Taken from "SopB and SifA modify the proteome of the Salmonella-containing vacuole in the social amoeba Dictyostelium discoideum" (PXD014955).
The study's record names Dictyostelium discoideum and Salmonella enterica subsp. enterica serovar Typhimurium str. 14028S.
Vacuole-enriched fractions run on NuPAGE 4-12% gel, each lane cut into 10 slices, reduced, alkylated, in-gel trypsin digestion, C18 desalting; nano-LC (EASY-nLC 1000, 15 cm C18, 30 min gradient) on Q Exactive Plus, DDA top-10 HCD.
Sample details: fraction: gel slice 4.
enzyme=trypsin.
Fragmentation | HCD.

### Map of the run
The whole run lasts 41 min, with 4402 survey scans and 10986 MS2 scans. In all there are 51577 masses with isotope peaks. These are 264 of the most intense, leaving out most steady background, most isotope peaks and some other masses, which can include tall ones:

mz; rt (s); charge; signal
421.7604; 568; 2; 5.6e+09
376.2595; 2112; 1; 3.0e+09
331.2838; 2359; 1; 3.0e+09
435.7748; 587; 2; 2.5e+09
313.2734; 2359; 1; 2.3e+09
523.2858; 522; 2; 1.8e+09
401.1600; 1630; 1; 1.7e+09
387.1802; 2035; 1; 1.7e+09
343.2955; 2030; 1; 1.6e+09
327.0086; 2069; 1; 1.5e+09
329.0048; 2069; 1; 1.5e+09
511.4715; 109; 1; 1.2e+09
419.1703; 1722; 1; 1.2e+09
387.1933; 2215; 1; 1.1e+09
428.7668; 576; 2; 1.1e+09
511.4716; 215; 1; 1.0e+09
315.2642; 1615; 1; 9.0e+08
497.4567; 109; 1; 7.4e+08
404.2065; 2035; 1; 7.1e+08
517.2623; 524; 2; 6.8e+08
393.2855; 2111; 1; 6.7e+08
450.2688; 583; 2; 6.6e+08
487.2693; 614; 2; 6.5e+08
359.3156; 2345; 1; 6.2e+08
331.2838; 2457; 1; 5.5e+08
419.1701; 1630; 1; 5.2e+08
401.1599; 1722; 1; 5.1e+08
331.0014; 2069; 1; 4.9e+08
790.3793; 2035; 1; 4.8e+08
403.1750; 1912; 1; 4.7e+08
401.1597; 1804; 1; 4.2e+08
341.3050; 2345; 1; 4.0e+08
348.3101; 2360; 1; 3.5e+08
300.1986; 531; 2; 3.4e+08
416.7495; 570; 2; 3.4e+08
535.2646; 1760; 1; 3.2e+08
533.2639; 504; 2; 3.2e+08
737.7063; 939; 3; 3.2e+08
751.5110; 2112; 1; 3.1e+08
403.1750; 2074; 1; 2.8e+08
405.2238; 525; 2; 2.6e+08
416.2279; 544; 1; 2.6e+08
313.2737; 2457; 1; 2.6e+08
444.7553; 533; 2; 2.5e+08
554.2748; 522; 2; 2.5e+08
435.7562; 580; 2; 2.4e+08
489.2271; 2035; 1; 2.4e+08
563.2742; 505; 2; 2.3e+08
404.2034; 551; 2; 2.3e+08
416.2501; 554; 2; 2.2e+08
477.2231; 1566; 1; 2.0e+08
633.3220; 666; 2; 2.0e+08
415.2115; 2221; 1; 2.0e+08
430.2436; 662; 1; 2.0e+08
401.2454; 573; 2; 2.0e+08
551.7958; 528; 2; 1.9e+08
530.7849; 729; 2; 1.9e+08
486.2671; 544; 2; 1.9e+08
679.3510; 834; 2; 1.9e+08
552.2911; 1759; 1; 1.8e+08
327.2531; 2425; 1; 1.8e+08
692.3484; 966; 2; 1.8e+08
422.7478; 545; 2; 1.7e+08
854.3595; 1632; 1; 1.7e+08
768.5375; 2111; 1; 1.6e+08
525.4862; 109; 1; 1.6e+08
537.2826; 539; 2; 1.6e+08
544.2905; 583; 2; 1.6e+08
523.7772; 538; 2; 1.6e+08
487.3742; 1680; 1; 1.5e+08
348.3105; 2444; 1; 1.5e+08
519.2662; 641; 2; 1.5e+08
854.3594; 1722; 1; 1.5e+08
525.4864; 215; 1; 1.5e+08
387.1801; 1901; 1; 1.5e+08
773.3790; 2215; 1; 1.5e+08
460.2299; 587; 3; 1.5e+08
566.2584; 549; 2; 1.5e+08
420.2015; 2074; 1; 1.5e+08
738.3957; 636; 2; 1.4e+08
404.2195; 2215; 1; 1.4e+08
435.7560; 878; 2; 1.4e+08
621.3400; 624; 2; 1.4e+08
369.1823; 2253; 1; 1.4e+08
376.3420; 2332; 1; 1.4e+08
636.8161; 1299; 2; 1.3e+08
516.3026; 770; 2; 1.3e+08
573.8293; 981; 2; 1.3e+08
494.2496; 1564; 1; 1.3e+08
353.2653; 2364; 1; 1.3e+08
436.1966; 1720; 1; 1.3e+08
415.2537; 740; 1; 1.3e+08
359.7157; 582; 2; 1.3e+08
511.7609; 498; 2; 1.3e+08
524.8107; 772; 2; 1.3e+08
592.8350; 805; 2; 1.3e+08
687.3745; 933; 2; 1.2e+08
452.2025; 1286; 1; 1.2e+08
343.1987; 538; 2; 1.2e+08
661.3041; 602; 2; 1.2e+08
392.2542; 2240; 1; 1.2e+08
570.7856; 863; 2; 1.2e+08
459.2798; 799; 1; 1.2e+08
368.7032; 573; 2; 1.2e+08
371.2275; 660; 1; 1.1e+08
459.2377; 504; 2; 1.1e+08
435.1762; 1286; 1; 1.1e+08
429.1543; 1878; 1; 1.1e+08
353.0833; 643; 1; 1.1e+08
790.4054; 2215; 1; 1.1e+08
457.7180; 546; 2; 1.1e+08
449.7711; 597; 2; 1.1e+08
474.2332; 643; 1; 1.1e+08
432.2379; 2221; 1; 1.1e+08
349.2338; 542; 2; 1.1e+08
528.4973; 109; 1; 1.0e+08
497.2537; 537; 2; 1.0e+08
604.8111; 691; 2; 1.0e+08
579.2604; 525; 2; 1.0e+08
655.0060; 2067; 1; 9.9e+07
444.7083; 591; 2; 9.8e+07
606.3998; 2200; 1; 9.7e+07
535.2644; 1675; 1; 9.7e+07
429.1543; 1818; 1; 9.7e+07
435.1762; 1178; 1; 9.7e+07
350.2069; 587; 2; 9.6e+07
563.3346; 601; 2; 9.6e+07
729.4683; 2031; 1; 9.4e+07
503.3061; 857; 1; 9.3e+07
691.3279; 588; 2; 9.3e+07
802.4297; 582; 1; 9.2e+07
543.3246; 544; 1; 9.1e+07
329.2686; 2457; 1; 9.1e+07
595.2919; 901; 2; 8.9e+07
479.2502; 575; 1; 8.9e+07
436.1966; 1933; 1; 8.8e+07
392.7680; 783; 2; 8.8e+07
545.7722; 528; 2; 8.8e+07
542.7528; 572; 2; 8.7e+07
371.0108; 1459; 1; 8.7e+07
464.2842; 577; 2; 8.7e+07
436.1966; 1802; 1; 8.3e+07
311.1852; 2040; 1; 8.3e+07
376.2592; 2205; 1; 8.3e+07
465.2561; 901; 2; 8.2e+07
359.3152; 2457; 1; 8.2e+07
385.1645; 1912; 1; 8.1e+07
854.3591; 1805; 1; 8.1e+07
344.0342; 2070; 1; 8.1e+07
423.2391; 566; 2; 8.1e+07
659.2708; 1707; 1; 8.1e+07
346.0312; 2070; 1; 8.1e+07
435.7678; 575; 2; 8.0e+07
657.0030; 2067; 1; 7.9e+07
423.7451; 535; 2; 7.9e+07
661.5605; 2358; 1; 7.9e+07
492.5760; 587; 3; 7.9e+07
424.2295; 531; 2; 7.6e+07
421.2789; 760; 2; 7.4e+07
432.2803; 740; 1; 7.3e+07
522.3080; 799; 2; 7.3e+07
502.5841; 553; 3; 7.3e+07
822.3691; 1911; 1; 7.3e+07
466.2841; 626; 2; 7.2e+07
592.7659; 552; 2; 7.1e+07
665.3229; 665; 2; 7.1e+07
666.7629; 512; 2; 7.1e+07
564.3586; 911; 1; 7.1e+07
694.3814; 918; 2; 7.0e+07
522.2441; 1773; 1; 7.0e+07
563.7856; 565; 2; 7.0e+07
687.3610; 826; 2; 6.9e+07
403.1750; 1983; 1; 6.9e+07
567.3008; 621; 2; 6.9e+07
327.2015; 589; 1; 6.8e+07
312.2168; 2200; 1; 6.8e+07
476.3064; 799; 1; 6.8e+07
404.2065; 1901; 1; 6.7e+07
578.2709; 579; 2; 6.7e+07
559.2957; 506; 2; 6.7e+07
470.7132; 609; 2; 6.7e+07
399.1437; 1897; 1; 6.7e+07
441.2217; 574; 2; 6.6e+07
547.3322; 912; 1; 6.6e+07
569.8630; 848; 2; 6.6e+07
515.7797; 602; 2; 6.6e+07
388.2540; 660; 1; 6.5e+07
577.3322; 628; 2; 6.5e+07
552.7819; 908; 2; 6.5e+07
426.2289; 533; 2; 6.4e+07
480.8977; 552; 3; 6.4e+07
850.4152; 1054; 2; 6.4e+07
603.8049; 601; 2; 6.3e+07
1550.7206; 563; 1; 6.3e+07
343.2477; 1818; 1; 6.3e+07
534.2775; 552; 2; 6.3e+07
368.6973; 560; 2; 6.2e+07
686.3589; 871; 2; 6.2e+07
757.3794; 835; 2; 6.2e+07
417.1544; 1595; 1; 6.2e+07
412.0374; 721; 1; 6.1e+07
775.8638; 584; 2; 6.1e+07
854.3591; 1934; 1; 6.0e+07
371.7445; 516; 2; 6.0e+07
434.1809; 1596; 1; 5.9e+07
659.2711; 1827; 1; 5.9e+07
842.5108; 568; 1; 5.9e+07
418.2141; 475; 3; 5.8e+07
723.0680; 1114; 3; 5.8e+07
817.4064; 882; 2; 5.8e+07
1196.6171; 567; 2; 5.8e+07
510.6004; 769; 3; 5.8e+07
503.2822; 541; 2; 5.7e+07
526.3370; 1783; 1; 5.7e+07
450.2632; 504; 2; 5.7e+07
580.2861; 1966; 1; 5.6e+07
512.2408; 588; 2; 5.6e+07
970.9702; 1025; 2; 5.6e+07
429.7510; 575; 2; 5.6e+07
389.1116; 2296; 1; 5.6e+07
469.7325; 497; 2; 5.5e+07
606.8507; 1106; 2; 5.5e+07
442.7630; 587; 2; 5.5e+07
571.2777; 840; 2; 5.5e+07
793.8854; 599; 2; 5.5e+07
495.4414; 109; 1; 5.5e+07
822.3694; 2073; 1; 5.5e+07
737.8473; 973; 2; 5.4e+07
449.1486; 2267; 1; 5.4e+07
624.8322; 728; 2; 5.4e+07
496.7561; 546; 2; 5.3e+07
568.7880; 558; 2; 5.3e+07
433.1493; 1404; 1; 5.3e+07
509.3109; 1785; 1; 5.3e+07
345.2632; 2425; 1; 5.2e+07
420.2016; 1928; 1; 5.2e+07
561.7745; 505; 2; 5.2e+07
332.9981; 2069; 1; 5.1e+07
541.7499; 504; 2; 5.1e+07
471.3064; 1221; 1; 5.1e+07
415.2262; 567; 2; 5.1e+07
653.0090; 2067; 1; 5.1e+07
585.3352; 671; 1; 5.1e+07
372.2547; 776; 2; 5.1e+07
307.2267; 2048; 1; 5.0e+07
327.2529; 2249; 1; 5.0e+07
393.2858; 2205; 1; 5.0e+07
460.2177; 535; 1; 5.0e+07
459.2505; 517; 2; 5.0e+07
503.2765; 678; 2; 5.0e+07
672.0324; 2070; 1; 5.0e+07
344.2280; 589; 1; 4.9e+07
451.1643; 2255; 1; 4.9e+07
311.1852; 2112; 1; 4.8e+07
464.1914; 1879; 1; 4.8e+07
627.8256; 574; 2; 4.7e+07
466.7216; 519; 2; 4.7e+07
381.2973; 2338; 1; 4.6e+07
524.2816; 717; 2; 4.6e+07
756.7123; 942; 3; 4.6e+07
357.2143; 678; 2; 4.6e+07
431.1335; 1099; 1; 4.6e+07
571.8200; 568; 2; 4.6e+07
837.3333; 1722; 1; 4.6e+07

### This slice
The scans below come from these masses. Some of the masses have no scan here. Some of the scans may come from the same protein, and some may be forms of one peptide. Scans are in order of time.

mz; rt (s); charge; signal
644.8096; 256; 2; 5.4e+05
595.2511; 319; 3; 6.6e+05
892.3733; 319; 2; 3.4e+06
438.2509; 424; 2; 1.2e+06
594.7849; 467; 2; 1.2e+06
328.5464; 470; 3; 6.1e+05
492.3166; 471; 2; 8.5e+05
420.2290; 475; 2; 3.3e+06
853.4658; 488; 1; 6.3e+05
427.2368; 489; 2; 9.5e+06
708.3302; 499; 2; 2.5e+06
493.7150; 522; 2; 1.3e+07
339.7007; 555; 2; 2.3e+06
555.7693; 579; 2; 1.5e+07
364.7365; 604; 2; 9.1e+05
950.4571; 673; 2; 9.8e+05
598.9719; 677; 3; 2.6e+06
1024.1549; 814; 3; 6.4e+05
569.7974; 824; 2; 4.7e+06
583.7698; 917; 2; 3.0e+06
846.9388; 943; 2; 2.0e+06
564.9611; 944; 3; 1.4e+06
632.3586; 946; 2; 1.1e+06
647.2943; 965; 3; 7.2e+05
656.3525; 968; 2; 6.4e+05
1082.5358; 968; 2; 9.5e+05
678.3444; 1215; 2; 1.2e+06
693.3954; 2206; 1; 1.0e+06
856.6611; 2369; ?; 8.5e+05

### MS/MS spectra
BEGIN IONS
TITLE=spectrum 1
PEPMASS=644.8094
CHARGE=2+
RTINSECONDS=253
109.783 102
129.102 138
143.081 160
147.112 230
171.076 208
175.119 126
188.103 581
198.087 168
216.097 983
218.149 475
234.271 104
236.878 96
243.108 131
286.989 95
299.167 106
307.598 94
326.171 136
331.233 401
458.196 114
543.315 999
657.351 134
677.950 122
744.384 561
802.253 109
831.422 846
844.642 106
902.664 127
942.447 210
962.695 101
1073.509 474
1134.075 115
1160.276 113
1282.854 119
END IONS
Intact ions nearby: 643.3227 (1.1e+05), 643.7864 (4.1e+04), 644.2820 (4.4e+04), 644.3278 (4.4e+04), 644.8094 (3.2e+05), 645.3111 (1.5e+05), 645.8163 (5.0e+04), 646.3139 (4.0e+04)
Shortlist:
- NTNQSSNPDIAK, high, 99%
From: LIM-type zinc finger-containing protein (DDB_G0290575, Q54FV6)
Peak labels: 543.32: y5+, 216.10: b2+, 831.42: y8+, 188.10: a2+, 744.38: y7+, 218.15: y2+, 1073.51: y10+, 331.23: y3+, 147.11: y1+, 942.45: y9-NH3+, 198.09: b2-H2O+, 129.10: y1-H2O+, 326.17: internal-PDI, 657.35: y6+, 243.11: internal-NQ, 458.20: b4+

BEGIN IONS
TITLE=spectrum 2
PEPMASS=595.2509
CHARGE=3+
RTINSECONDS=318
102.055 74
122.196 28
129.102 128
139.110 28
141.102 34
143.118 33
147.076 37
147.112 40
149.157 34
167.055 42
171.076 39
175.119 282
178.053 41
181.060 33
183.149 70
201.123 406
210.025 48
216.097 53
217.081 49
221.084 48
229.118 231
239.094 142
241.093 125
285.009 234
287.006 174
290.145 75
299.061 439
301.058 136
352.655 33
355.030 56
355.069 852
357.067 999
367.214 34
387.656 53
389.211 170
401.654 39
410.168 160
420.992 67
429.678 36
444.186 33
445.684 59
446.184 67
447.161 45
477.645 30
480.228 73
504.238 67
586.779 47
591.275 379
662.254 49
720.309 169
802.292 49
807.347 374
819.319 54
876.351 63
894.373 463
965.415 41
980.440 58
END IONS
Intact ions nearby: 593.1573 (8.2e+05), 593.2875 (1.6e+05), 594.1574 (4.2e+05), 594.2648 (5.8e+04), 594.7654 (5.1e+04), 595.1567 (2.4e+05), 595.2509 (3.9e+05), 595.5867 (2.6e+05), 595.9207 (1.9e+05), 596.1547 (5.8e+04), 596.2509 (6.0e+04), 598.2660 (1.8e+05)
Shortlist:
- VESQM[+15.9949]NNASSESDVDR, high, 99%
From: LIM-type zinc finger-containing protein (DDB_G0290575, Q54FV6)
Peak labels: 894.37: y8+, 201.12: a2+, 591.28: y5+, 807.35: y7+, 175.12: y1+, 229.12: b2+, 389.21: y3+, 720.31: y6+, 290.15: y2+, 102.06: imm. E, 504.24: y4+, 819.32: b7+, 802.29: b7-NH3+, 662.25: y12-NH3++, 965.42: y9+

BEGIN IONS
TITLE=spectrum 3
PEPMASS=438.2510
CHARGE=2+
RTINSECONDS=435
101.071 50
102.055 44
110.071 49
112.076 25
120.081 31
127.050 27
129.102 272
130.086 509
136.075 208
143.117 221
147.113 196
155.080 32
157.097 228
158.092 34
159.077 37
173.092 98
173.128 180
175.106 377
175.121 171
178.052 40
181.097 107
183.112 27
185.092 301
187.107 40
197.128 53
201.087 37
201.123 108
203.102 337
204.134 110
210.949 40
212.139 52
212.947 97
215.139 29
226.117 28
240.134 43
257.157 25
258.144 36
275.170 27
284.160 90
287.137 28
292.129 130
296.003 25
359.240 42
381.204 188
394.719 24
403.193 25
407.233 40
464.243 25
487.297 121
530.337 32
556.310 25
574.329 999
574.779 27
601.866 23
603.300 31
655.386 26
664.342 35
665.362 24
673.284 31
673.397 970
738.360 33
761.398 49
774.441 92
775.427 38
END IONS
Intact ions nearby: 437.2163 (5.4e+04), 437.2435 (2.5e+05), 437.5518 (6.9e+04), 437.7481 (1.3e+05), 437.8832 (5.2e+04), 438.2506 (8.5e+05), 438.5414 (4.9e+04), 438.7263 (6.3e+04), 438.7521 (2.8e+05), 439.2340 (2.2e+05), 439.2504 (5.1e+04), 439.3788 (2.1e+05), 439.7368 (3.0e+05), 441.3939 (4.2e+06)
Shortlist:
- TTVSQALR, high, 99%
From: Large ribosomal subunit protein uL4 (rpl4, Q54Z69)
Peak labels: 574.33: y5+, 673.40: y6+, 175.11: a2+, 203.10: b2+, 185.09: b2-H2O+, 173.13: internal-TV-CO, 175.12: y1+, 487.30: y4+, 201.12: internal-TV, 774.44: y7+, 284.16: b3-H2O+, 101.07: imm. Q, 359.24: y3+, 187.11: internal-VS, 158.09: y1-NH3+, 287.14: internal-SQA, 183.11: internal-TV-H2O, 655.39: y6-H2O+

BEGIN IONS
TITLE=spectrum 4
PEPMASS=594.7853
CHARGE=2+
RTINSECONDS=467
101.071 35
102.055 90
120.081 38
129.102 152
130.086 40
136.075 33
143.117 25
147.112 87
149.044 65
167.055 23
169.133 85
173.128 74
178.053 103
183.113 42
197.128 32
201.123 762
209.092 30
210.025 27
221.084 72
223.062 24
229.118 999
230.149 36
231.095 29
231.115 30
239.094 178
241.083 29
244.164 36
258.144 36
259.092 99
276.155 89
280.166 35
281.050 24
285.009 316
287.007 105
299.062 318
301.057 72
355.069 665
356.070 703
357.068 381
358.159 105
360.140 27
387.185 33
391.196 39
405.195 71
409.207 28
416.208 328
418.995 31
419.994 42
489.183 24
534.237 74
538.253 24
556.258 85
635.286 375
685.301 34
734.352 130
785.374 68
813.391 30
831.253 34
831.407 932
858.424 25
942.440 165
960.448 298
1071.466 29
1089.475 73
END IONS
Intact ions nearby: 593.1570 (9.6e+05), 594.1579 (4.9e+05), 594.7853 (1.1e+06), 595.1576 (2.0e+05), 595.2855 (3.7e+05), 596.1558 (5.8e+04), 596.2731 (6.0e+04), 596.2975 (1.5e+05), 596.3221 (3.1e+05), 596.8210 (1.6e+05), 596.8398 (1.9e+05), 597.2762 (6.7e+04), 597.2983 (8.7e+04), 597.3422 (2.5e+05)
Shortlist:
- VEEPVTEEEK, high, 99%
From: LIM-type zinc finger-containing protein (DDB_G0290575, Q54FV6)
Peak labels: 229.12: b2+, 831.41: y7+, 201.12: a2+, 635.29: y5+, 416.21: y7++, 960.45: y8+, 942.44: y8-H2O+, 129.10: y1-H2O+, 734.35: y6+, 358.16: b3+, 259.09: internal-EE, 102.06: imm. E, 276.16: y2+, 147.11: y1+, 556.26: internal-PVTEE, 169.13: internal-PV-CO, 534.24: y4+, 405.20: y3+, 130.09: y1-NH3+, 258.14: y2-H2O+, 685.30: internal-PVTEEE, 387.19: y3-H2O+, 197.13: internal-PV, 813.39: y7-H2O+, 241.08: internal-EE-H2O, 231.10: internal-TE, 360.14: internal-TEE, 489.18: internal-TEEE

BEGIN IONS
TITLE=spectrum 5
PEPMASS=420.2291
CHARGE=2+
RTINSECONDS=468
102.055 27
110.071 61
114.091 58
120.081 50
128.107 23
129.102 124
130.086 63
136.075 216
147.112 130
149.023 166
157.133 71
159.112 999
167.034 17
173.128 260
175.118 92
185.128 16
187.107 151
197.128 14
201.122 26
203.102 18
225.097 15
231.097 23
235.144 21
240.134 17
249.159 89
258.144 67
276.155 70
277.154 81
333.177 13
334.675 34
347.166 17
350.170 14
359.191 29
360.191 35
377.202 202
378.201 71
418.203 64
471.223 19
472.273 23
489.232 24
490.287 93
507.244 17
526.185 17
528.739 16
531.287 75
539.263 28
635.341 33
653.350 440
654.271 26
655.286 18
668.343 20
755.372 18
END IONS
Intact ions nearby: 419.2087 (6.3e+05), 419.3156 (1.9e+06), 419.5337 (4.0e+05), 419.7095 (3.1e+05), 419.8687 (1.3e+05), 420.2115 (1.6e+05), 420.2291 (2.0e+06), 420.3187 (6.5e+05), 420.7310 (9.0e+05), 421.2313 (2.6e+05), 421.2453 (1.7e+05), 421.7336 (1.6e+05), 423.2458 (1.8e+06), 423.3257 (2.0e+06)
Shortlist:
- SVYLTEK, high, 99%
From: LIM-type zinc finger-containing protein (DDB_G0290575, Q54FV6)
Peak labels: 159.11: a2+, 653.35: y5+, 136.08: imm. Y, 377.20: y3+, 187.11: b2+, 147.11: y1+, 129.10: y1-H2O+, 490.29: y4+, 249.16: internal-YL-CO, 277.15: internal-YL, 378.20: internal-YLT, 276.16: y2+, 258.14: y2-H2O+, 130.09: y1-NH3+, 360.19: internal-YLT-H2O, 635.34: y5-H2O+, 359.19: y3-H2O+, 102.06: imm. E, 231.10: internal-TE, 472.27: y4-H2O+, 203.10: internal-TE-CO, 507.24: internal-YLTE, 350.17: b3+

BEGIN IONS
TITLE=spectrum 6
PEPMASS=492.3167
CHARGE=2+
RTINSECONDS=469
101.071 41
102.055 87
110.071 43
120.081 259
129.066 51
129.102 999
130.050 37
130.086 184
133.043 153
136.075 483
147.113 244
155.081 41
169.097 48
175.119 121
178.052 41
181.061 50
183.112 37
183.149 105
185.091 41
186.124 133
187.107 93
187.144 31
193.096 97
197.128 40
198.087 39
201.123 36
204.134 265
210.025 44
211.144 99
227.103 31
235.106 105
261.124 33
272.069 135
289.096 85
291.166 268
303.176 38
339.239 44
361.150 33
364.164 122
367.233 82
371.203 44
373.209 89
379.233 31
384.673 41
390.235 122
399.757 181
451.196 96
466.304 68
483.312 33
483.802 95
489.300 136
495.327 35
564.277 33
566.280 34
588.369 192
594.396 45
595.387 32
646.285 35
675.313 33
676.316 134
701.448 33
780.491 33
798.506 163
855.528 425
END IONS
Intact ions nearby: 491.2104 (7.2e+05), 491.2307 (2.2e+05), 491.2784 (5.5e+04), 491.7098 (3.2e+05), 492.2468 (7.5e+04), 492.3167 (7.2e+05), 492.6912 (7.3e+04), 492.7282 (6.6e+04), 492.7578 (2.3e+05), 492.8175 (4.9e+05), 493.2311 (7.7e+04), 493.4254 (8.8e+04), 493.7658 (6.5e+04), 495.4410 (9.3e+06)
Shortlist:
- KGPLVVVSGK, high, 99%
From: Large ribosomal subunit protein uL4 (rpl4, Q54Z69)
Peak labels: 129.10: y1-H2O+, 855.53: y9+, 291.17: y3+, 204.13: y2+, 147.11: y1+, 588.37: y6+, 130.09: y1-NH3+, 399.76: y8++, 798.51: y8+, 489.30: y5+, 186.12: b2+, 390.24: y4+, 183.15: internal-PL-CO, 211.14: internal-PL, 483.80: precursor-NH3++, 187.11: y2-NH3+, 373.21: y4-NH3+, 367.23: internal-GPLV, 169.10: b2-NH3+, 594.40: b6+, 155.08: internal-GP, 495.33: b5+, 483.31: precursor-H2O++, 701.45: y7+, 780.49: b8+, 379.23: b4-NH3+

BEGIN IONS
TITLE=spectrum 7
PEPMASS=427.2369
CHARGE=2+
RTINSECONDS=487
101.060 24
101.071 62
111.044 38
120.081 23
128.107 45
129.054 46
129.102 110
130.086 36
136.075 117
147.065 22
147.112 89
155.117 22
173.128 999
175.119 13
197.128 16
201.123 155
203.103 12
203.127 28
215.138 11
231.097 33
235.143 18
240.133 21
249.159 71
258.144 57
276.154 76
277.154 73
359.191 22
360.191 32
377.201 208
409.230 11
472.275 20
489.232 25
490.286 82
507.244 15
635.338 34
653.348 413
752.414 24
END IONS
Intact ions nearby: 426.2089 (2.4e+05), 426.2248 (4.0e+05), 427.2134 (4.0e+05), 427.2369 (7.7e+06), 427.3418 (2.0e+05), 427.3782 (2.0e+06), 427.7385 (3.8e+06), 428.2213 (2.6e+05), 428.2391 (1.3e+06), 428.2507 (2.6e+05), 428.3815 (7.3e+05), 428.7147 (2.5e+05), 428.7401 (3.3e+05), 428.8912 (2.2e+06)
Shortlist:
- TVYLTEK, high, 99%
From: LIM-type zinc finger-containing protein (DDB_G0290575, Q54FV6)
Peak labels: 173.13: a2+, 653.35: y5+, 377.20: y3+, 201.12: b2+, 136.08: imm. Y, 129.10: y1-H2O+, 147.11: y1+, 490.29: y4+, 276.15: y2+, 277.15: internal-YL, 249.16: internal-YL-CO, 258.14: y2-H2O+, 130.09: y1-NH3+, 635.34: y5-H2O+, 231.10: internal-TE, 752.41: y6+, 359.19: y3-H2O+, 472.28: y4-H2O+, 197.13: internal-LT-H2O, 507.24: internal-YLTE, 203.10: internal-TE-CO, 215.14: internal-LT

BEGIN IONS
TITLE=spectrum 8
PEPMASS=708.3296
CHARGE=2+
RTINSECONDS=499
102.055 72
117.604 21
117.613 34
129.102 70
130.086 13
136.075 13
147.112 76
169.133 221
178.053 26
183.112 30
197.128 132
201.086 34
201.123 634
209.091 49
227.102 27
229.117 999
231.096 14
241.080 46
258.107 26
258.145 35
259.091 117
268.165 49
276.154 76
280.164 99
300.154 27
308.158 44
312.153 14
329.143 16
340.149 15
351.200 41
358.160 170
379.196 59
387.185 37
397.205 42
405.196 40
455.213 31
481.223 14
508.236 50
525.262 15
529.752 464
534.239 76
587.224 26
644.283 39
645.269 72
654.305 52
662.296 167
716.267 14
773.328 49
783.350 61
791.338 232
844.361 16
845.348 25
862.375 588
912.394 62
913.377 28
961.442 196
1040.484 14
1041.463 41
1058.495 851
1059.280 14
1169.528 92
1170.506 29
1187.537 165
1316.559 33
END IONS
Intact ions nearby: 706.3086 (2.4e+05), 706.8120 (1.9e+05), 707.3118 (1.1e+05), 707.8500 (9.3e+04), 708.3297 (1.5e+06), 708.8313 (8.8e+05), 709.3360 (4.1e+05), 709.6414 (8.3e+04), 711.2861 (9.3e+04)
Shortlist:
- VEEPVAEQEEEK, high, 99%
From: LIM-type zinc finger-containing protein (DDB_G0290575, Q54FV6)
Peak labels: 229.12: b2+, 1058.50: y9+, 201.12: a2+, 862.38: y7+, 529.75: y9++, 791.34: y6+, 169.13: internal-PV-CO, 961.44: y8+, 358.16: b3+, 662.30: y5+, 1187.54: y10+, 197.13: internal-PV, 259.09: internal-EE, 1169.53: y10-H2O+, 276.15: y2+, 534.24: y4+, 147.11: y1+, 645.27: y5-NH3+, 102.06: imm. E, 129.10: y1-H2O+, 654.31: internal-PVAEQE, 773.33: y6-H2O+, 209.09: internal-EP-H2O, 268.17: internal-PVA, 241.08: internal-EE-H2O, 397.21: internal-EPVA, 1041.46: y9-NH3+, 405.20: y3+, 644.28: y5-H2O+, 387.19: y3-H2O+, 258.15: y2-H2O+, 201.09: internal-AE, 455.21: b4+, 1170.51: y10-NH3+, 300.15: internal-VAE, 227.10: internal-EP, 258.11: internal-EQ, 845.35: y7-NH3+, 329.14: internal-AEQ, 844.36: y7-H2O+, 525.26: internal-PVAEQ, 340.15: b3-H2O+, 481.22: y8++, 231.10: internal-EE-CO, 1040.48: y9-H2O+, 130.09: y1-NH3+

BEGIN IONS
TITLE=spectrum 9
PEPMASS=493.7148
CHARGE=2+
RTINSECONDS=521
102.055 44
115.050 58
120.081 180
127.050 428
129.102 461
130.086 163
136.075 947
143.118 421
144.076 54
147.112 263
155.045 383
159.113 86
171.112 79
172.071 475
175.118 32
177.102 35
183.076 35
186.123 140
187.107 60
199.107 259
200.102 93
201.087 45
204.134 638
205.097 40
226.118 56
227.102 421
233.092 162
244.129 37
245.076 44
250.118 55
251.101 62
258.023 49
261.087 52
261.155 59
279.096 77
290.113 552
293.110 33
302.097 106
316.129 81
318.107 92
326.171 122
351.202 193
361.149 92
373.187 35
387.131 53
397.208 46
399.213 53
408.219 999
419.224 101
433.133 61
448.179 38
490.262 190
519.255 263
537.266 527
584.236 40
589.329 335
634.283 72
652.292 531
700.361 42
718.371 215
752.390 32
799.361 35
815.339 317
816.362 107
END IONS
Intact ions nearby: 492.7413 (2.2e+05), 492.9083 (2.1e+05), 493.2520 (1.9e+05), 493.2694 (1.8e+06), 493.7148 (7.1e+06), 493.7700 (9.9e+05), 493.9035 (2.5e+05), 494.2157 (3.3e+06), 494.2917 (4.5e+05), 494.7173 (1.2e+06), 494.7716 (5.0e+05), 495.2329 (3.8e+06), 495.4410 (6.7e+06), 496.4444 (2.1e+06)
Shortlist:
- GNYDEGFGK, high, 99%
From: LIM-type zinc finger-containing protein (DDB_G0290575, Q54FV6)
Peak labels: 408.22: y4+, 136.08: imm. Y, 204.13: y2+, 652.29: y6+, 537.27: y5+, 172.07: b2+, 129.10: y1-H2O+, 155.05: b2-NH3+, 147.11: y1+, 519.26: y5-H2O+, 351.20: y3+, 120.08: imm. F, 130.09: y1-NH3+, 186.12: y2-H2O+, 302.10: internal-DEG, 318.11: b3-NH3+, 279.10: internal-YD, 634.28: y6-H2O+, 251.10: internal-YD-CO, 433.13: b4-NH3+, 187.11: y2-NH3+, 144.08: a2+, 102.06: imm. E, 245.08: internal-DE, 205.10: internal-GF, 177.10: internal-GF-CO
Another precursor seems to contribute: GIPEVAGTNK [z=2] - 171.11: b2+, 261.16: y2+, 397.21: b4+, 419.22: y4+, 490.26: y5+, 589.33: y6+, 718.37: y7+

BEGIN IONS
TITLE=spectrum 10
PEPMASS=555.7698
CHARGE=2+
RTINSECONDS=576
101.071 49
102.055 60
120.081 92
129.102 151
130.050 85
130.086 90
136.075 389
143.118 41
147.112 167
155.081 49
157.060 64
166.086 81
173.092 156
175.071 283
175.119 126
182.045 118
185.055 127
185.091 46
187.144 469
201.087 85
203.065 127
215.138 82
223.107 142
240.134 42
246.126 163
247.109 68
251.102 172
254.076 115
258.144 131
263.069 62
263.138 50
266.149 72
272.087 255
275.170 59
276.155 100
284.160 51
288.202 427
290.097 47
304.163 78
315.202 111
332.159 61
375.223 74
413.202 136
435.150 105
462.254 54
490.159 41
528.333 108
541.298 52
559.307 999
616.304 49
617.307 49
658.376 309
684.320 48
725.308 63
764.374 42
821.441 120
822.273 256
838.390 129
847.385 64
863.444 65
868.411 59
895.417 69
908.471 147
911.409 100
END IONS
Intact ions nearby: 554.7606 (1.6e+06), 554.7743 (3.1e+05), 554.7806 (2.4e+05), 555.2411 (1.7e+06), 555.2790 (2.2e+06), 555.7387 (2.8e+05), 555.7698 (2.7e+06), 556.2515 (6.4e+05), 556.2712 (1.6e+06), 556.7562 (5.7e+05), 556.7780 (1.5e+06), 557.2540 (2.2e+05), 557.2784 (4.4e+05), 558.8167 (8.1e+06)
Shortlist:
- DSSYVPSVEK, high, 99%
From: LIM-type zinc finger-containing protein (DDB_G0290575, Q54FV6)
Peak labels: 559.31: y5+, 136.08: imm. Y, 658.38: y6+, 175.07: a2+, 272.09: b3-H2O+, 251.10: internal-SY, 147.11: y1+, 129.10: y1-H2O+, 908.47: y8+, 223.11: internal-SY-CO, 413.20: internal-PSVE, 258.14: y2-H2O+, 185.06: b2-H2O+, 203.07: b2+, 821.44: y7+, 435.15: b4-H2O+, 276.16: y2+, 130.09: y1-NH3+, 375.22: y3+, 266.15: internal-VPS-H2O, 102.06: imm. E, 462.25: y4+, 541.30: y5-H2O+, 284.16: internal-VPS, 263.14: internal-YV, 290.10: b3+, 185.09: internal-PS

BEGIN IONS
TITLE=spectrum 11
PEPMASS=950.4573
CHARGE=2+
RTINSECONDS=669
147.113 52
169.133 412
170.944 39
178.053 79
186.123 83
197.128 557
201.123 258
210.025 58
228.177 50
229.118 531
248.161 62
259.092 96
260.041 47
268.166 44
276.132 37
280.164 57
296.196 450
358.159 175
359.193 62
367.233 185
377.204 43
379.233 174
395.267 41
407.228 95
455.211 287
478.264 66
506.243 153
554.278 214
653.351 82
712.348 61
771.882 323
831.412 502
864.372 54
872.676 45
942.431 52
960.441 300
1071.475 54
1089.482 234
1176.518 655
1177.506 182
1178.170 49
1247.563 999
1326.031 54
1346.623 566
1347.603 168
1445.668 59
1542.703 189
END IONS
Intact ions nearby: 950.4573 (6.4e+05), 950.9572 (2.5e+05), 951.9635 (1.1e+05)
Shortlist:
- VEEPVVASEEPVEEETK, high, 99%
From: LIM-type zinc finger-containing protein (DDB_G0290575, Q54FV6)
Peak labels: 1247.56: y11+, 1176.52: y10+, 1346.62: y12+, 197.13: internal-PV, 229.12: b2+, 831.41: y7+, 296.20: internal-PVV, 169.13: internal-PV-CO, 771.88: y14++, 960.44: y8+, 455.21: b4+, 201.12: a2+, 1089.48: y9+, 554.28: b5+, 367.23: internal-PVVA, 358.16: b3+, 506.24: y4+, 259.09: internal-EE, 653.35: b6+, 359.19: y3-H2O+, 248.16: y2+, 1071.48: y9-H2O+, 147.11: y1+, 942.43: y8-H2O+, 377.20: y3+

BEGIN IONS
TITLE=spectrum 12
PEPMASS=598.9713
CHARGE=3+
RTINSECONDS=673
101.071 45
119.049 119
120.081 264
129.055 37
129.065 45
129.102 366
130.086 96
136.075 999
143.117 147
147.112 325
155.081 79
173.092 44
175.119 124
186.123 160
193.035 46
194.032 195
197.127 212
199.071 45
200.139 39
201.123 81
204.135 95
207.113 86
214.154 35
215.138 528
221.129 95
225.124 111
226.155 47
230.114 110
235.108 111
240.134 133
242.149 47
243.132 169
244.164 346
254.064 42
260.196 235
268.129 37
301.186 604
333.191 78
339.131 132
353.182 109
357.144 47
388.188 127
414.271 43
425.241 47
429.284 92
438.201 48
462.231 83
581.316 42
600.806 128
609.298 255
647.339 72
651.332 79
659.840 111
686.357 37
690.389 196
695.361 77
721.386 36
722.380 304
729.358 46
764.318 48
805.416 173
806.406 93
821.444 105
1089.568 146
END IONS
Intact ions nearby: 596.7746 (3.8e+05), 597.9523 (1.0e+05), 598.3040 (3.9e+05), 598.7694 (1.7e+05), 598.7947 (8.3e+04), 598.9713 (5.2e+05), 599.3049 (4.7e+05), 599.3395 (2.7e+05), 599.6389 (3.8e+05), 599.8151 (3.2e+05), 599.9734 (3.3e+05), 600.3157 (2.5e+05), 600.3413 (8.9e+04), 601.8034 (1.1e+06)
Shortlist:
- ELYATQGNLDGGFGKPK, high, 98%
From: LIM-type zinc finger-containing protein (DDB_G0290575, Q54FV6)
Peak labels: 136.08: imm. Y, 215.14: a2+, 129.10: y1-H2O+, 244.16: y2+, 147.11: y1+, 120.08: imm. F, 690.39: y7+, 805.42: y8+, 243.13: b2+, 186.12: internal-GK, 1089.57: y11+, 600.81: y12-NH3++, 388.19: b3-H2O+, 235.11: internal-YA, 225.12: b2-H2O+, 659.84: y13++, 230.11: internal-TQ, 130.09: y1-NH3+, 429.28: y4+, 207.11: internal-YA-CO, 155.08: internal-AT-H2O, 651.33: y13-NH3++, 333.19: internal-FGK, 695.36: y14++, 226.16: y2-H2O+, 101.07: imm. Q, 173.09: internal-AT, 686.36: y14-H2O++

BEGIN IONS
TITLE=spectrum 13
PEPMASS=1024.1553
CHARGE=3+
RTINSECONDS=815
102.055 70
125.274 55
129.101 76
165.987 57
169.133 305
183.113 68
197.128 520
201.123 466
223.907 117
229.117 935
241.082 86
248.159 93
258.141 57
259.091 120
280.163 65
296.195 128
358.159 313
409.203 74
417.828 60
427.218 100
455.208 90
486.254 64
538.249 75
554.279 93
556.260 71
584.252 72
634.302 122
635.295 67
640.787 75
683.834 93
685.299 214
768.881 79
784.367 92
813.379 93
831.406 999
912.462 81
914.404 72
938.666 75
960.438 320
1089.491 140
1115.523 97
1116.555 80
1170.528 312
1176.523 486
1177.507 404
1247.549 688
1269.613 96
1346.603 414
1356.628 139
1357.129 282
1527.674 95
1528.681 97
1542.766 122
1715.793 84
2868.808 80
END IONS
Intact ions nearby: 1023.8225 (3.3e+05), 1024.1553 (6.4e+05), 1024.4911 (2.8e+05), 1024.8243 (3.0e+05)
Shortlist:
- VEEPVTEEEKVEEPVVASEEPVEEETK isolated at M+1, high, 99%
From: LIM-type zinc finger-containing protein (DDB_G0290575, Q54FV6)
Peak labels: 831.41: y7+, 229.12: b2+, 1247.55: y11+, 197.13: internal-PV, 1176.52: y10+, 201.12: a2+, 1346.60: y12+, 960.44: y8+, 358.16: b3+, 1170.53: b10+, 169.13: internal-PV-CO, 1357.13: y24++ isotope, 685.30: internal-PVTEEE, 1089.49: y9+, 1356.63: y24++, 296.20: internal-PVV, 1542.77: y14+, 259.09: internal-EE, 427.22: a4+, 1528.68: b13+ isotope, 1269.61: b11+, 1527.67: b13+, 554.28: b5+, 248.16: y2+, 784.37: b7+, 455.21: b4+, 241.08: internal-EE-H2O, 129.10: y1-H2O+, 584.25: internal-PVEEE, 556.26: internal-PVTEE, 102.06: imm. E, 635.30: y5+, 486.25: internal-EEKV, 258.14: internal-EK

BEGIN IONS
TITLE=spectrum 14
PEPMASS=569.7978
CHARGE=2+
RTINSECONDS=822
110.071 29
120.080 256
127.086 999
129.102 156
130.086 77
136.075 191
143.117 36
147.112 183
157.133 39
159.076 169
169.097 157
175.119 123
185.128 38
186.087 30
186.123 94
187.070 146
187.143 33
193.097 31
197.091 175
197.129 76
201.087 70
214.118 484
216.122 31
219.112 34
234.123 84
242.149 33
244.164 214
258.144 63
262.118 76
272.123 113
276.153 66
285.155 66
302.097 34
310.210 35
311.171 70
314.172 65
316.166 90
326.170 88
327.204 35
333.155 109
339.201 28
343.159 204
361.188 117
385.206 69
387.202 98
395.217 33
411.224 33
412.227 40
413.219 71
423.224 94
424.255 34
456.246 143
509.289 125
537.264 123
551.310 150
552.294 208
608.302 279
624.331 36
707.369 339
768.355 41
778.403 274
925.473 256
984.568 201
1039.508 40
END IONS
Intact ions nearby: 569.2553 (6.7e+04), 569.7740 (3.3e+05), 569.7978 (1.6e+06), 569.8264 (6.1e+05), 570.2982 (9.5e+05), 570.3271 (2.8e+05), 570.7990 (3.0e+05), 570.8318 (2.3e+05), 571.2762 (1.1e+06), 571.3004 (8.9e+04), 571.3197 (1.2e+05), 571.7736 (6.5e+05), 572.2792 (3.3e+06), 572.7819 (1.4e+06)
Shortlist:
- VNFAVANFEK, high, 99%
From: Large ribosomal subunit protein uL3 (rpl3, P34113)
Peak labels: 214.12: b2+, 707.37: y6+, 608.30: y5+, 778.40: y7+, 120.08: imm. F, 925.47: y8+, 147.11: y1+, 197.09: b2-NH3+, 129.10: y1-H2O+, 537.26: y4+, 361.19: b3+, 333.16: internal-NFA, 423.22: y3+, 186.12: a2+, 130.09: y1-NH3+, 285.16: internal-VAN, 276.15: y2+, 258.14: y2-H2O+, 1039.51: y9+, 242.15: internal-AVA

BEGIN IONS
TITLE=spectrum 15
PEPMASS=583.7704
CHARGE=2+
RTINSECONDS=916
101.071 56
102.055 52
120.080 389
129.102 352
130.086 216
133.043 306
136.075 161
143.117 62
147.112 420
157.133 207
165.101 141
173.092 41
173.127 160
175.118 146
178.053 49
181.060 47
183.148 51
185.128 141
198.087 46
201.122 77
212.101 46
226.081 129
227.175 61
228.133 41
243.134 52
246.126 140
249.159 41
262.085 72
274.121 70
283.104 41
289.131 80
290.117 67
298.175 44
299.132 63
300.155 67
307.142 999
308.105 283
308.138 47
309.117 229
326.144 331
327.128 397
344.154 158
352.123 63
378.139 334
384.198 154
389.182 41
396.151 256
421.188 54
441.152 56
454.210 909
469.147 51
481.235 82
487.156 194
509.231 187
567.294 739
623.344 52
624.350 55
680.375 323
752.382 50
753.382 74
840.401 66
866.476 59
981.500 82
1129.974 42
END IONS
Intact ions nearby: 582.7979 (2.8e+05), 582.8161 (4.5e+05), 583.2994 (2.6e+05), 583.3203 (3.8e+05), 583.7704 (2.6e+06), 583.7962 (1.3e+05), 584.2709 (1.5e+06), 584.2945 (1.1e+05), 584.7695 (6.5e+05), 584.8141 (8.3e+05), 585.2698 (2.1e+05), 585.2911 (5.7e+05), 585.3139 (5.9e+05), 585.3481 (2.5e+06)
Shortlist:
- [-17.0265]-QNTC[+57.0215]IIFC[+57.0215]K, high, 99%
From: Large ribosomal subunit protein uL10 (rplp0, P22685)
Peak labels: 307.14: y2+, 454.21: y3+, 567.29: y4+, 147.11: y1+, 327.13: b3+, 120.08: imm. F, 129.10: y1-H2O+, 680.38: y5+, 133.04: imm. C(cam), 308.11: internal-FC[+57.0215], 309.12: b3-H2O+, 130.09: y1-NH3+, 487.16: b4+, 246.13: internal-C[+57.0215]I-CO, 226.08: b2+, 289.13: y2-H2O+, 262.09: internal-TC[+57.0215], 274.12: internal-C[+57.0215]I, 290.12: y2-NH3+, 840.40: y6+, 299.13: a3+, 227.18: internal-II, 101.07: imm. Q, 421.19: internal-IFC[+57.0215], 469.15: b4-H2O+, 198.09: a2+

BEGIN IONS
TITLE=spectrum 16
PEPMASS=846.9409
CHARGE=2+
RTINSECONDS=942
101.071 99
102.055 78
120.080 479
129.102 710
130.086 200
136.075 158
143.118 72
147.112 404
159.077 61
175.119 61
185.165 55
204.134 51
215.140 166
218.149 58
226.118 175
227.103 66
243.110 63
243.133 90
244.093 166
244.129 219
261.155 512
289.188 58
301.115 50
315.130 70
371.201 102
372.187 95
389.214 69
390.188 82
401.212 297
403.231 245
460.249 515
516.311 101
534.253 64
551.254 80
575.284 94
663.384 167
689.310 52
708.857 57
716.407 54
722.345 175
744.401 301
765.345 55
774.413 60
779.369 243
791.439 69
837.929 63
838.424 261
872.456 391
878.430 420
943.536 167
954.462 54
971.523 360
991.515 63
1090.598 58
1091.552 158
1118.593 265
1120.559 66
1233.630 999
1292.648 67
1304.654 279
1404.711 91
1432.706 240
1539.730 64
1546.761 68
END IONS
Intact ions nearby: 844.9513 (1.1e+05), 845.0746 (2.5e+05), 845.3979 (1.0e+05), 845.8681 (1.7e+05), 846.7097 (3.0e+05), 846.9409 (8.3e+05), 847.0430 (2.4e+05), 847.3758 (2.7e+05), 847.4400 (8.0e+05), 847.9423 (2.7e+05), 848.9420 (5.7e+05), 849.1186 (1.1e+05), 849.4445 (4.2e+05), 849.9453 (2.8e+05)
Shortlist:
- [+42.0106]-TTRPFVQVFDAQNK, high, 99%
From: Large ribosomal subunit protein uL4 (rpl4, Q54Z69)
Peak labels: 1233.63: b10+, 129.10: y1-H2O+, 460.25: y4+, 261.16: y2+, 120.08: imm. F, 147.11: y1+, 872.46: b7+, 971.52: b8+, 744.40: b6+, 401.21: b3+, 1304.65: b11+, 1118.59: b9+, 838.42: precursor-NH3++, 1432.71: b12+, 244.13: y2-NH3+, 130.09: y1-NH3+, 722.35: y6+, 943.54: a8+, 371.20: y3-H2O+, 101.07: imm. Q, 372.19: y3-NH3+, 575.28: y5+, 1404.71: a12+, 315.13: internal-DAQ, 389.21: y3+, 1546.76: b13+, 1292.65: y11+, 227.10: b2-H2O+, 837.93: precursor-H2O++, 243.11: internal-QN, 1090.60: a9+, 716.41: a6+

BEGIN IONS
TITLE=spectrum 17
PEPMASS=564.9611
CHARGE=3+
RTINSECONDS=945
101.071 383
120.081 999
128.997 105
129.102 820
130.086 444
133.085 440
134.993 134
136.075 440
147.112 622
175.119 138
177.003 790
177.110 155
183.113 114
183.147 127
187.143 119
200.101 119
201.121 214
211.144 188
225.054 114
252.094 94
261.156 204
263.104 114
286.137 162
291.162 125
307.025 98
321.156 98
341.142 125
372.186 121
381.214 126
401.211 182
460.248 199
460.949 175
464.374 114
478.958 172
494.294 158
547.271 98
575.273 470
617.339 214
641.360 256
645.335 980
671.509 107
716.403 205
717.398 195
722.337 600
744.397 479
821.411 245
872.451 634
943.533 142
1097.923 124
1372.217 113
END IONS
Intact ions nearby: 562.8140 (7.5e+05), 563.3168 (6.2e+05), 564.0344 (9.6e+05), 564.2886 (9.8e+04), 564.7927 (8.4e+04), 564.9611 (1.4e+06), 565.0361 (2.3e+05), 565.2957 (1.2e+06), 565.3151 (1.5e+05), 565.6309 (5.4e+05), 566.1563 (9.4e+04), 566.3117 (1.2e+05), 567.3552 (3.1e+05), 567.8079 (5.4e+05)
The same neutral mass as scan 16, at another charge and at about the same time. Shared peaks include that scan's b3+, b6+, b7+, y1+, y2+, y4+, y5+ and y6+.
Shortlist:
- [+42.0106]-TTRPFVQVFDAQNK, high, 99%
From: Large ribosomal subunit protein uL4 (rpl4, Q54Z69)
Peak labels: 120.08: imm. F, 645.34: b5+, 129.10: y1-H2O+, 872.45: b7+, 147.11: y1+, 722.34: y6+, 744.40: b6+, 575.27: y5+, 130.09: y1-NH3+, 101.07: imm. Q, 821.41: y7+, 617.34: a5+, 716.40: a6+, 261.16: y2+, 460.25: y4+, 401.21: b3+, 372.19: y3-NH3+, 200.10: internal-AQ

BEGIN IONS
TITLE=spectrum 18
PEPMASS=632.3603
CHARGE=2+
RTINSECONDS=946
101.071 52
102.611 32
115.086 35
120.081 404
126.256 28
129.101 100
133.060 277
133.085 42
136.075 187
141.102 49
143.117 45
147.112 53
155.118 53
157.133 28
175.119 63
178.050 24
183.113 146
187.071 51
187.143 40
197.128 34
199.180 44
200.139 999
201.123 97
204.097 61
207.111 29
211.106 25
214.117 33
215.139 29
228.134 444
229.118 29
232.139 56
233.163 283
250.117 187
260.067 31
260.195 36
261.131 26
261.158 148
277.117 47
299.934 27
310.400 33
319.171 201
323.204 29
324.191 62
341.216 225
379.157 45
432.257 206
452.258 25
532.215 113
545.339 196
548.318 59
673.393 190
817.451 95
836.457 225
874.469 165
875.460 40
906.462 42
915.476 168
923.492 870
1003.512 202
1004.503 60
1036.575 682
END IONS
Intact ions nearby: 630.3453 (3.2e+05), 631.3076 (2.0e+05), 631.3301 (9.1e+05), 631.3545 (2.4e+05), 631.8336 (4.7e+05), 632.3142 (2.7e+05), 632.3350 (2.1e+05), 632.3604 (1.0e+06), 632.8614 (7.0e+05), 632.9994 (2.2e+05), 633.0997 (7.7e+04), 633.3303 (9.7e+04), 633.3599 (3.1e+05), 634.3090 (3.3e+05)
Shortlist:
- NLLSYQIISGR, fairly high, 90%
From: Uncharacterized protein (DDB_G0291452, Q54EM3)
Peak labels: 200.14: a2+, 923.49: y8+, 1036.58: y9+, 228.13: b2+, 341.22: b3+, 836.46: y7+, 432.26: y4+, 319.17: y3+, 545.34: y5+, 673.39: y6+, 136.08: imm. Y, 183.11: internal-LS-H2O, 201.12: internal-LS, 175.12: y1+, 324.19: b3-NH3+, 232.14: y2+, 101.07: imm. Q, 379.16: internal-SYQ, 906.46: y8-NH3+, 323.20: b3-H2O+, 211.11: b2-NH3+

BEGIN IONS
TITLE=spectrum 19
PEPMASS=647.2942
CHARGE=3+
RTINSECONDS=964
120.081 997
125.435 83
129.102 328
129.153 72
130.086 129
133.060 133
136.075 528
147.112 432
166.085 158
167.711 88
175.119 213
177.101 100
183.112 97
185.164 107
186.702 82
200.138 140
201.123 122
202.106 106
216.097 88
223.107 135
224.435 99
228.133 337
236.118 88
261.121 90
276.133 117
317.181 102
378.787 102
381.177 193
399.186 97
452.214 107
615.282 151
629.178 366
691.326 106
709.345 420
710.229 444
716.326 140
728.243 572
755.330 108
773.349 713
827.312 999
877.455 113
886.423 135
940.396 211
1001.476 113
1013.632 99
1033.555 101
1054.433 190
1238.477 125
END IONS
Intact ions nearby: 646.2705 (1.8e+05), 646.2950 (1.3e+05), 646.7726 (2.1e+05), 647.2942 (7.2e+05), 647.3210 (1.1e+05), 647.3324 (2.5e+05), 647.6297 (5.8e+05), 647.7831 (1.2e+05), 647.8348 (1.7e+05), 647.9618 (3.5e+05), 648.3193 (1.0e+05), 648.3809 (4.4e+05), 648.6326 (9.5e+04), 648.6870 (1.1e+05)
Shortlist:
- C[+39.9949]THC[+57.0215]SVVLNLGTYASM[+15.9949]K, medium, 70%
- other, very low, 30%
From: LIM-type zinc finger-containing protein (DDB_G0290575, Q54FV6), if the peptide is right
Peak labels: 827.31: b7+, 773.35: y7+, 728.24: b6+, 136.08: imm. Y, 710.23: b6-H2O+, 147.11: y1+, 709.35: y7-CH4SO+, 629.18: b5+, 228.13: internal-LN, 129.10: y1-H2O+, 940.40: b8+, 381.18: y3+, 1054.43: b9+, 615.28: y5+, 716.33: y6+, 200.14: internal-LN-CO, 886.42: y8+, 130.09: y1-NH3+, 755.33: y7-H2O+, 452.21: y4+, 317.18: y3-CH4SO+

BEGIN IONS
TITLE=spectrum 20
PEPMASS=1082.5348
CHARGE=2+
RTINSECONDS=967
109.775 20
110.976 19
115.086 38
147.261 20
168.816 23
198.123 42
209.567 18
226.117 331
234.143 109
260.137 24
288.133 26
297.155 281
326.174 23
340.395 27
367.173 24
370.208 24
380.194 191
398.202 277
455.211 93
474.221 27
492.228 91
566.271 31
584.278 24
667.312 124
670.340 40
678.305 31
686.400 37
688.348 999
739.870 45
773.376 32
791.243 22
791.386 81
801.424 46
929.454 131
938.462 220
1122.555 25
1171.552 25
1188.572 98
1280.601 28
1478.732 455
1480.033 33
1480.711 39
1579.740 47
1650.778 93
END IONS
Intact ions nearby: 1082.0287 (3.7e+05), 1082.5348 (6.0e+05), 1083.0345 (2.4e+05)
Shortlist:
- WTPQATPTGTSSFIPVEESK isolated at M+1, fairly high, 90%
From: LIM-type zinc finger-containing protein (DDB_G0290575, Q54FV6)
Peak labels: 688.35: y6+, 1478.73: y14+, 226.12: internal-PQ, 297.16: internal-PQA, 398.20: internal-TPQA, 938.46: y18++, 929.45: y18-H2O++, 667.31: b6-H2O+, 234.14: y2+, 455.21: internal-PVEE, 492.23: y4+, 801.42: y7+, 739.87: y14++, 198.12: internal-PQ-CO, 670.34: y6-H2O+, 566.27: b5-H2O+, 474.22: y4-H2O+, 288.13: b2+, 1122.56: y10+, 584.28: b5+, 260.14: a2+, 367.17: b3-H2O+

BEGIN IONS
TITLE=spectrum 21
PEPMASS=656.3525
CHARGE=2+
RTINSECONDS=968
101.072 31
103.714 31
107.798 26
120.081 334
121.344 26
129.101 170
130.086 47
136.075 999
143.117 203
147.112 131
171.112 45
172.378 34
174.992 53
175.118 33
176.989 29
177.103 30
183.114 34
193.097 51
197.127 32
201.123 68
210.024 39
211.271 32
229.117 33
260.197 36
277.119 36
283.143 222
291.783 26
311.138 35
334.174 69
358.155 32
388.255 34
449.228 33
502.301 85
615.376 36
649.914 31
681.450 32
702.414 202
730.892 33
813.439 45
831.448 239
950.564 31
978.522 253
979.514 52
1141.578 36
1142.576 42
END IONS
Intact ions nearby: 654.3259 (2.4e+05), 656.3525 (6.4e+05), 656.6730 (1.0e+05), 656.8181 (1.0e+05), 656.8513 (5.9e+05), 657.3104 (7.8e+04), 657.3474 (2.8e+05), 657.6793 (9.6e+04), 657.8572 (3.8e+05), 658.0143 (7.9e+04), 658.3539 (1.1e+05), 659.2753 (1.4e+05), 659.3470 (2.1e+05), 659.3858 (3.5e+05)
Shortlist:
- GLYFESINQLK, high, 99%
From: Uncharacterized protein (DDB_G0291452, Q54EM3)
Peak labels: 136.08: imm. Y, 120.08: imm. F, 978.52: y8+, 831.45: y7+, 283.14: internal-YF-CO, 143.12: a2+, 702.41: y6+, 129.10: y1-H2O+, 147.11: y1+, 502.30: y4+, 334.17: b3+, 201.12: internal-SI, 130.09: y1-NH3+, 813.44: y7-H2O+, 171.11: b2+, 1142.58: y9+ isotope, 1141.58: y9+, 615.38: y5+, 260.20: y2+, 277.12: internal-FE, 311.14: internal-YF, 388.26: y3+, 183.11: internal-SI-H2O, 101.07: imm. Q

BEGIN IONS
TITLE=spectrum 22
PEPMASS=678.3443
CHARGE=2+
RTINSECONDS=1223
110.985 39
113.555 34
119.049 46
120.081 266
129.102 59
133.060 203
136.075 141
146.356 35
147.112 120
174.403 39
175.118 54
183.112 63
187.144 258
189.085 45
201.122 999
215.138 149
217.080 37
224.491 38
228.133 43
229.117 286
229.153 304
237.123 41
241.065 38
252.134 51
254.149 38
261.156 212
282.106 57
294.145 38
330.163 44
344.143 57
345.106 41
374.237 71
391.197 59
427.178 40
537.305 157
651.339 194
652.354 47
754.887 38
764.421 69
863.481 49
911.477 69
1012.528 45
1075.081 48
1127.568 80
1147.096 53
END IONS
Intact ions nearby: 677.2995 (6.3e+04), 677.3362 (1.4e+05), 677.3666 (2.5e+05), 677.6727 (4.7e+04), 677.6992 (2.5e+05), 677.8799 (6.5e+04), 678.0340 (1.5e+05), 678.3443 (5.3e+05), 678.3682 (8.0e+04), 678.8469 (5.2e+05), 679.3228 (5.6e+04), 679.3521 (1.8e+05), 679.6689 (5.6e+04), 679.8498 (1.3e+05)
Shortlist:
- DLDTFINYINK, high, 99%
From: Protein disulfide-isomerase 1 (pdi1, Q86IA3)
Peak labels: 201.12: a2+, 229.12: b2+, 120.08: imm. F, 261.16: y2+, 651.34: y5+, 537.31: y4+, 136.08: imm. Y, 147.11: y1+, 1127.57: y9+, 374.24: y3+, 764.42: y6+, 911.48: y7+, 129.10: y1-H2O+, 391.20: internal-INY, 344.14: b3+, 1012.53: y8+, 189.09: internal-DT-CO, 330.16: internal-LDT, 228.13: internal-IN, 427.18: b4-H2O+, 217.08: internal-DT

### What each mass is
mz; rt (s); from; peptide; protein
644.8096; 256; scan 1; NTNQSSNPDIAK; LIM-type zinc finger-containing protein (Q54FV6)
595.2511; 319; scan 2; VESQM[+15.9949]NNASSESDVDR; LIM-type zinc finger-containing protein (Q54FV6)
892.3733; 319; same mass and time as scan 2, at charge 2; VESQM[+15.9949]NNASSESDVDR; LIM-type zinc finger-containing protein (Q54FV6)
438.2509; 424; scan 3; TTVSQALR; rpl4
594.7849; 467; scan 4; VEEPVTEEEK; LIM-type zinc finger-containing protein (Q54FV6)
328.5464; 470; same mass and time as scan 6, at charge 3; KGPLVVVSGK; rpl4
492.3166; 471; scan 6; KGPLVVVSGK; rpl4
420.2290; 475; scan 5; SVYLTEK; LIM-type zinc finger-containing protein (Q54FV6)
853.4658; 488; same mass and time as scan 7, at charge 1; TVYLTEK; LIM-type zinc finger-containing protein (Q54FV6)
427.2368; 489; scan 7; TVYLTEK; LIM-type zinc finger-containing protein (Q54FV6)
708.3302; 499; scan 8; VEEPVAEQEEEK; LIM-type zinc finger-containing protein (Q54FV6)
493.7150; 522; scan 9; GNYDEGFGK; LIM-type zinc finger-containing protein (Q54FV6)
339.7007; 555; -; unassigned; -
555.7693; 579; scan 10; DSSYVPSVEK; LIM-type zinc finger-containing protein (Q54FV6)
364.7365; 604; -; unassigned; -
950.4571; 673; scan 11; VEEPVVASEEPVEEETK; LIM-type zinc finger-containing protein (Q54FV6)
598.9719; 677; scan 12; ELYATQGNLDGGFGKPK; LIM-type zinc finger-containing protein (Q54FV6)
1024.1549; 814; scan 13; VEEPVTEEEKVEEPVVASEEPVEEETK isolated at M+1; LIM-type zinc finger-containing protein (Q54FV6)
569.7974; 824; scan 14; VNFAVANFEK; rpl3
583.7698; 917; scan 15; [-17.0265]-QNTC[+57.0215]IIFC[+57.0215]K; rplp0
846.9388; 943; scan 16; [+42.0106]-TTRPFVQVFDAQNK; rpl4
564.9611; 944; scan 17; [+42.0106]-TTRPFVQVFDAQNK; rpl4
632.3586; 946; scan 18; NLLSYQIISGR; Uncharacterized protein (Q54EM3)
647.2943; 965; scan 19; C[+39.9949]THC[+57.0215]SVVLNLGTYASM[+15.9949]K (uncertain); LIM-type zinc finger-containing protein (Q54FV6), if the peptide is right
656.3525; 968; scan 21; GLYFESINQLK; Uncharacterized protein (Q54EM3)
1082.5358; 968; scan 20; WTPQATPTGTSSFIPVEESK isolated at M+1; LIM-type zinc finger-containing protein (Q54FV6)
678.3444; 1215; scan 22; DLDTFINYINK; pdi1
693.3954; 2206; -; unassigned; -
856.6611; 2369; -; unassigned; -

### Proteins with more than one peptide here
- Scans 1, 2, 4, 5, 7, 8, 9, 10, 11, 12, 13 and 20: 12 peptides of LIM-type zinc finger-containing protein (DDB_G0290575, Q54FV6). These scans cover residues 17-23, 75-83, 90-109, 233-244, 260-266, 312-328, 344-369, 418-429 and 441-467 of its 472 residues. Scan 19 may belong here too.
- Scans 3, 6, 16 and 17: 3 peptides of Large ribosomal subunit protein uL4 (rpl4, Q54Z69). These scans cover residues 2-15 and 204-221 of its 369 residues.
- Scans 18 and 21: 2 peptides of Uncharacterized protein (DDB_G0291452, Q54EM3). These scans cover residues 153-163 and 241-251 of its 616 residues.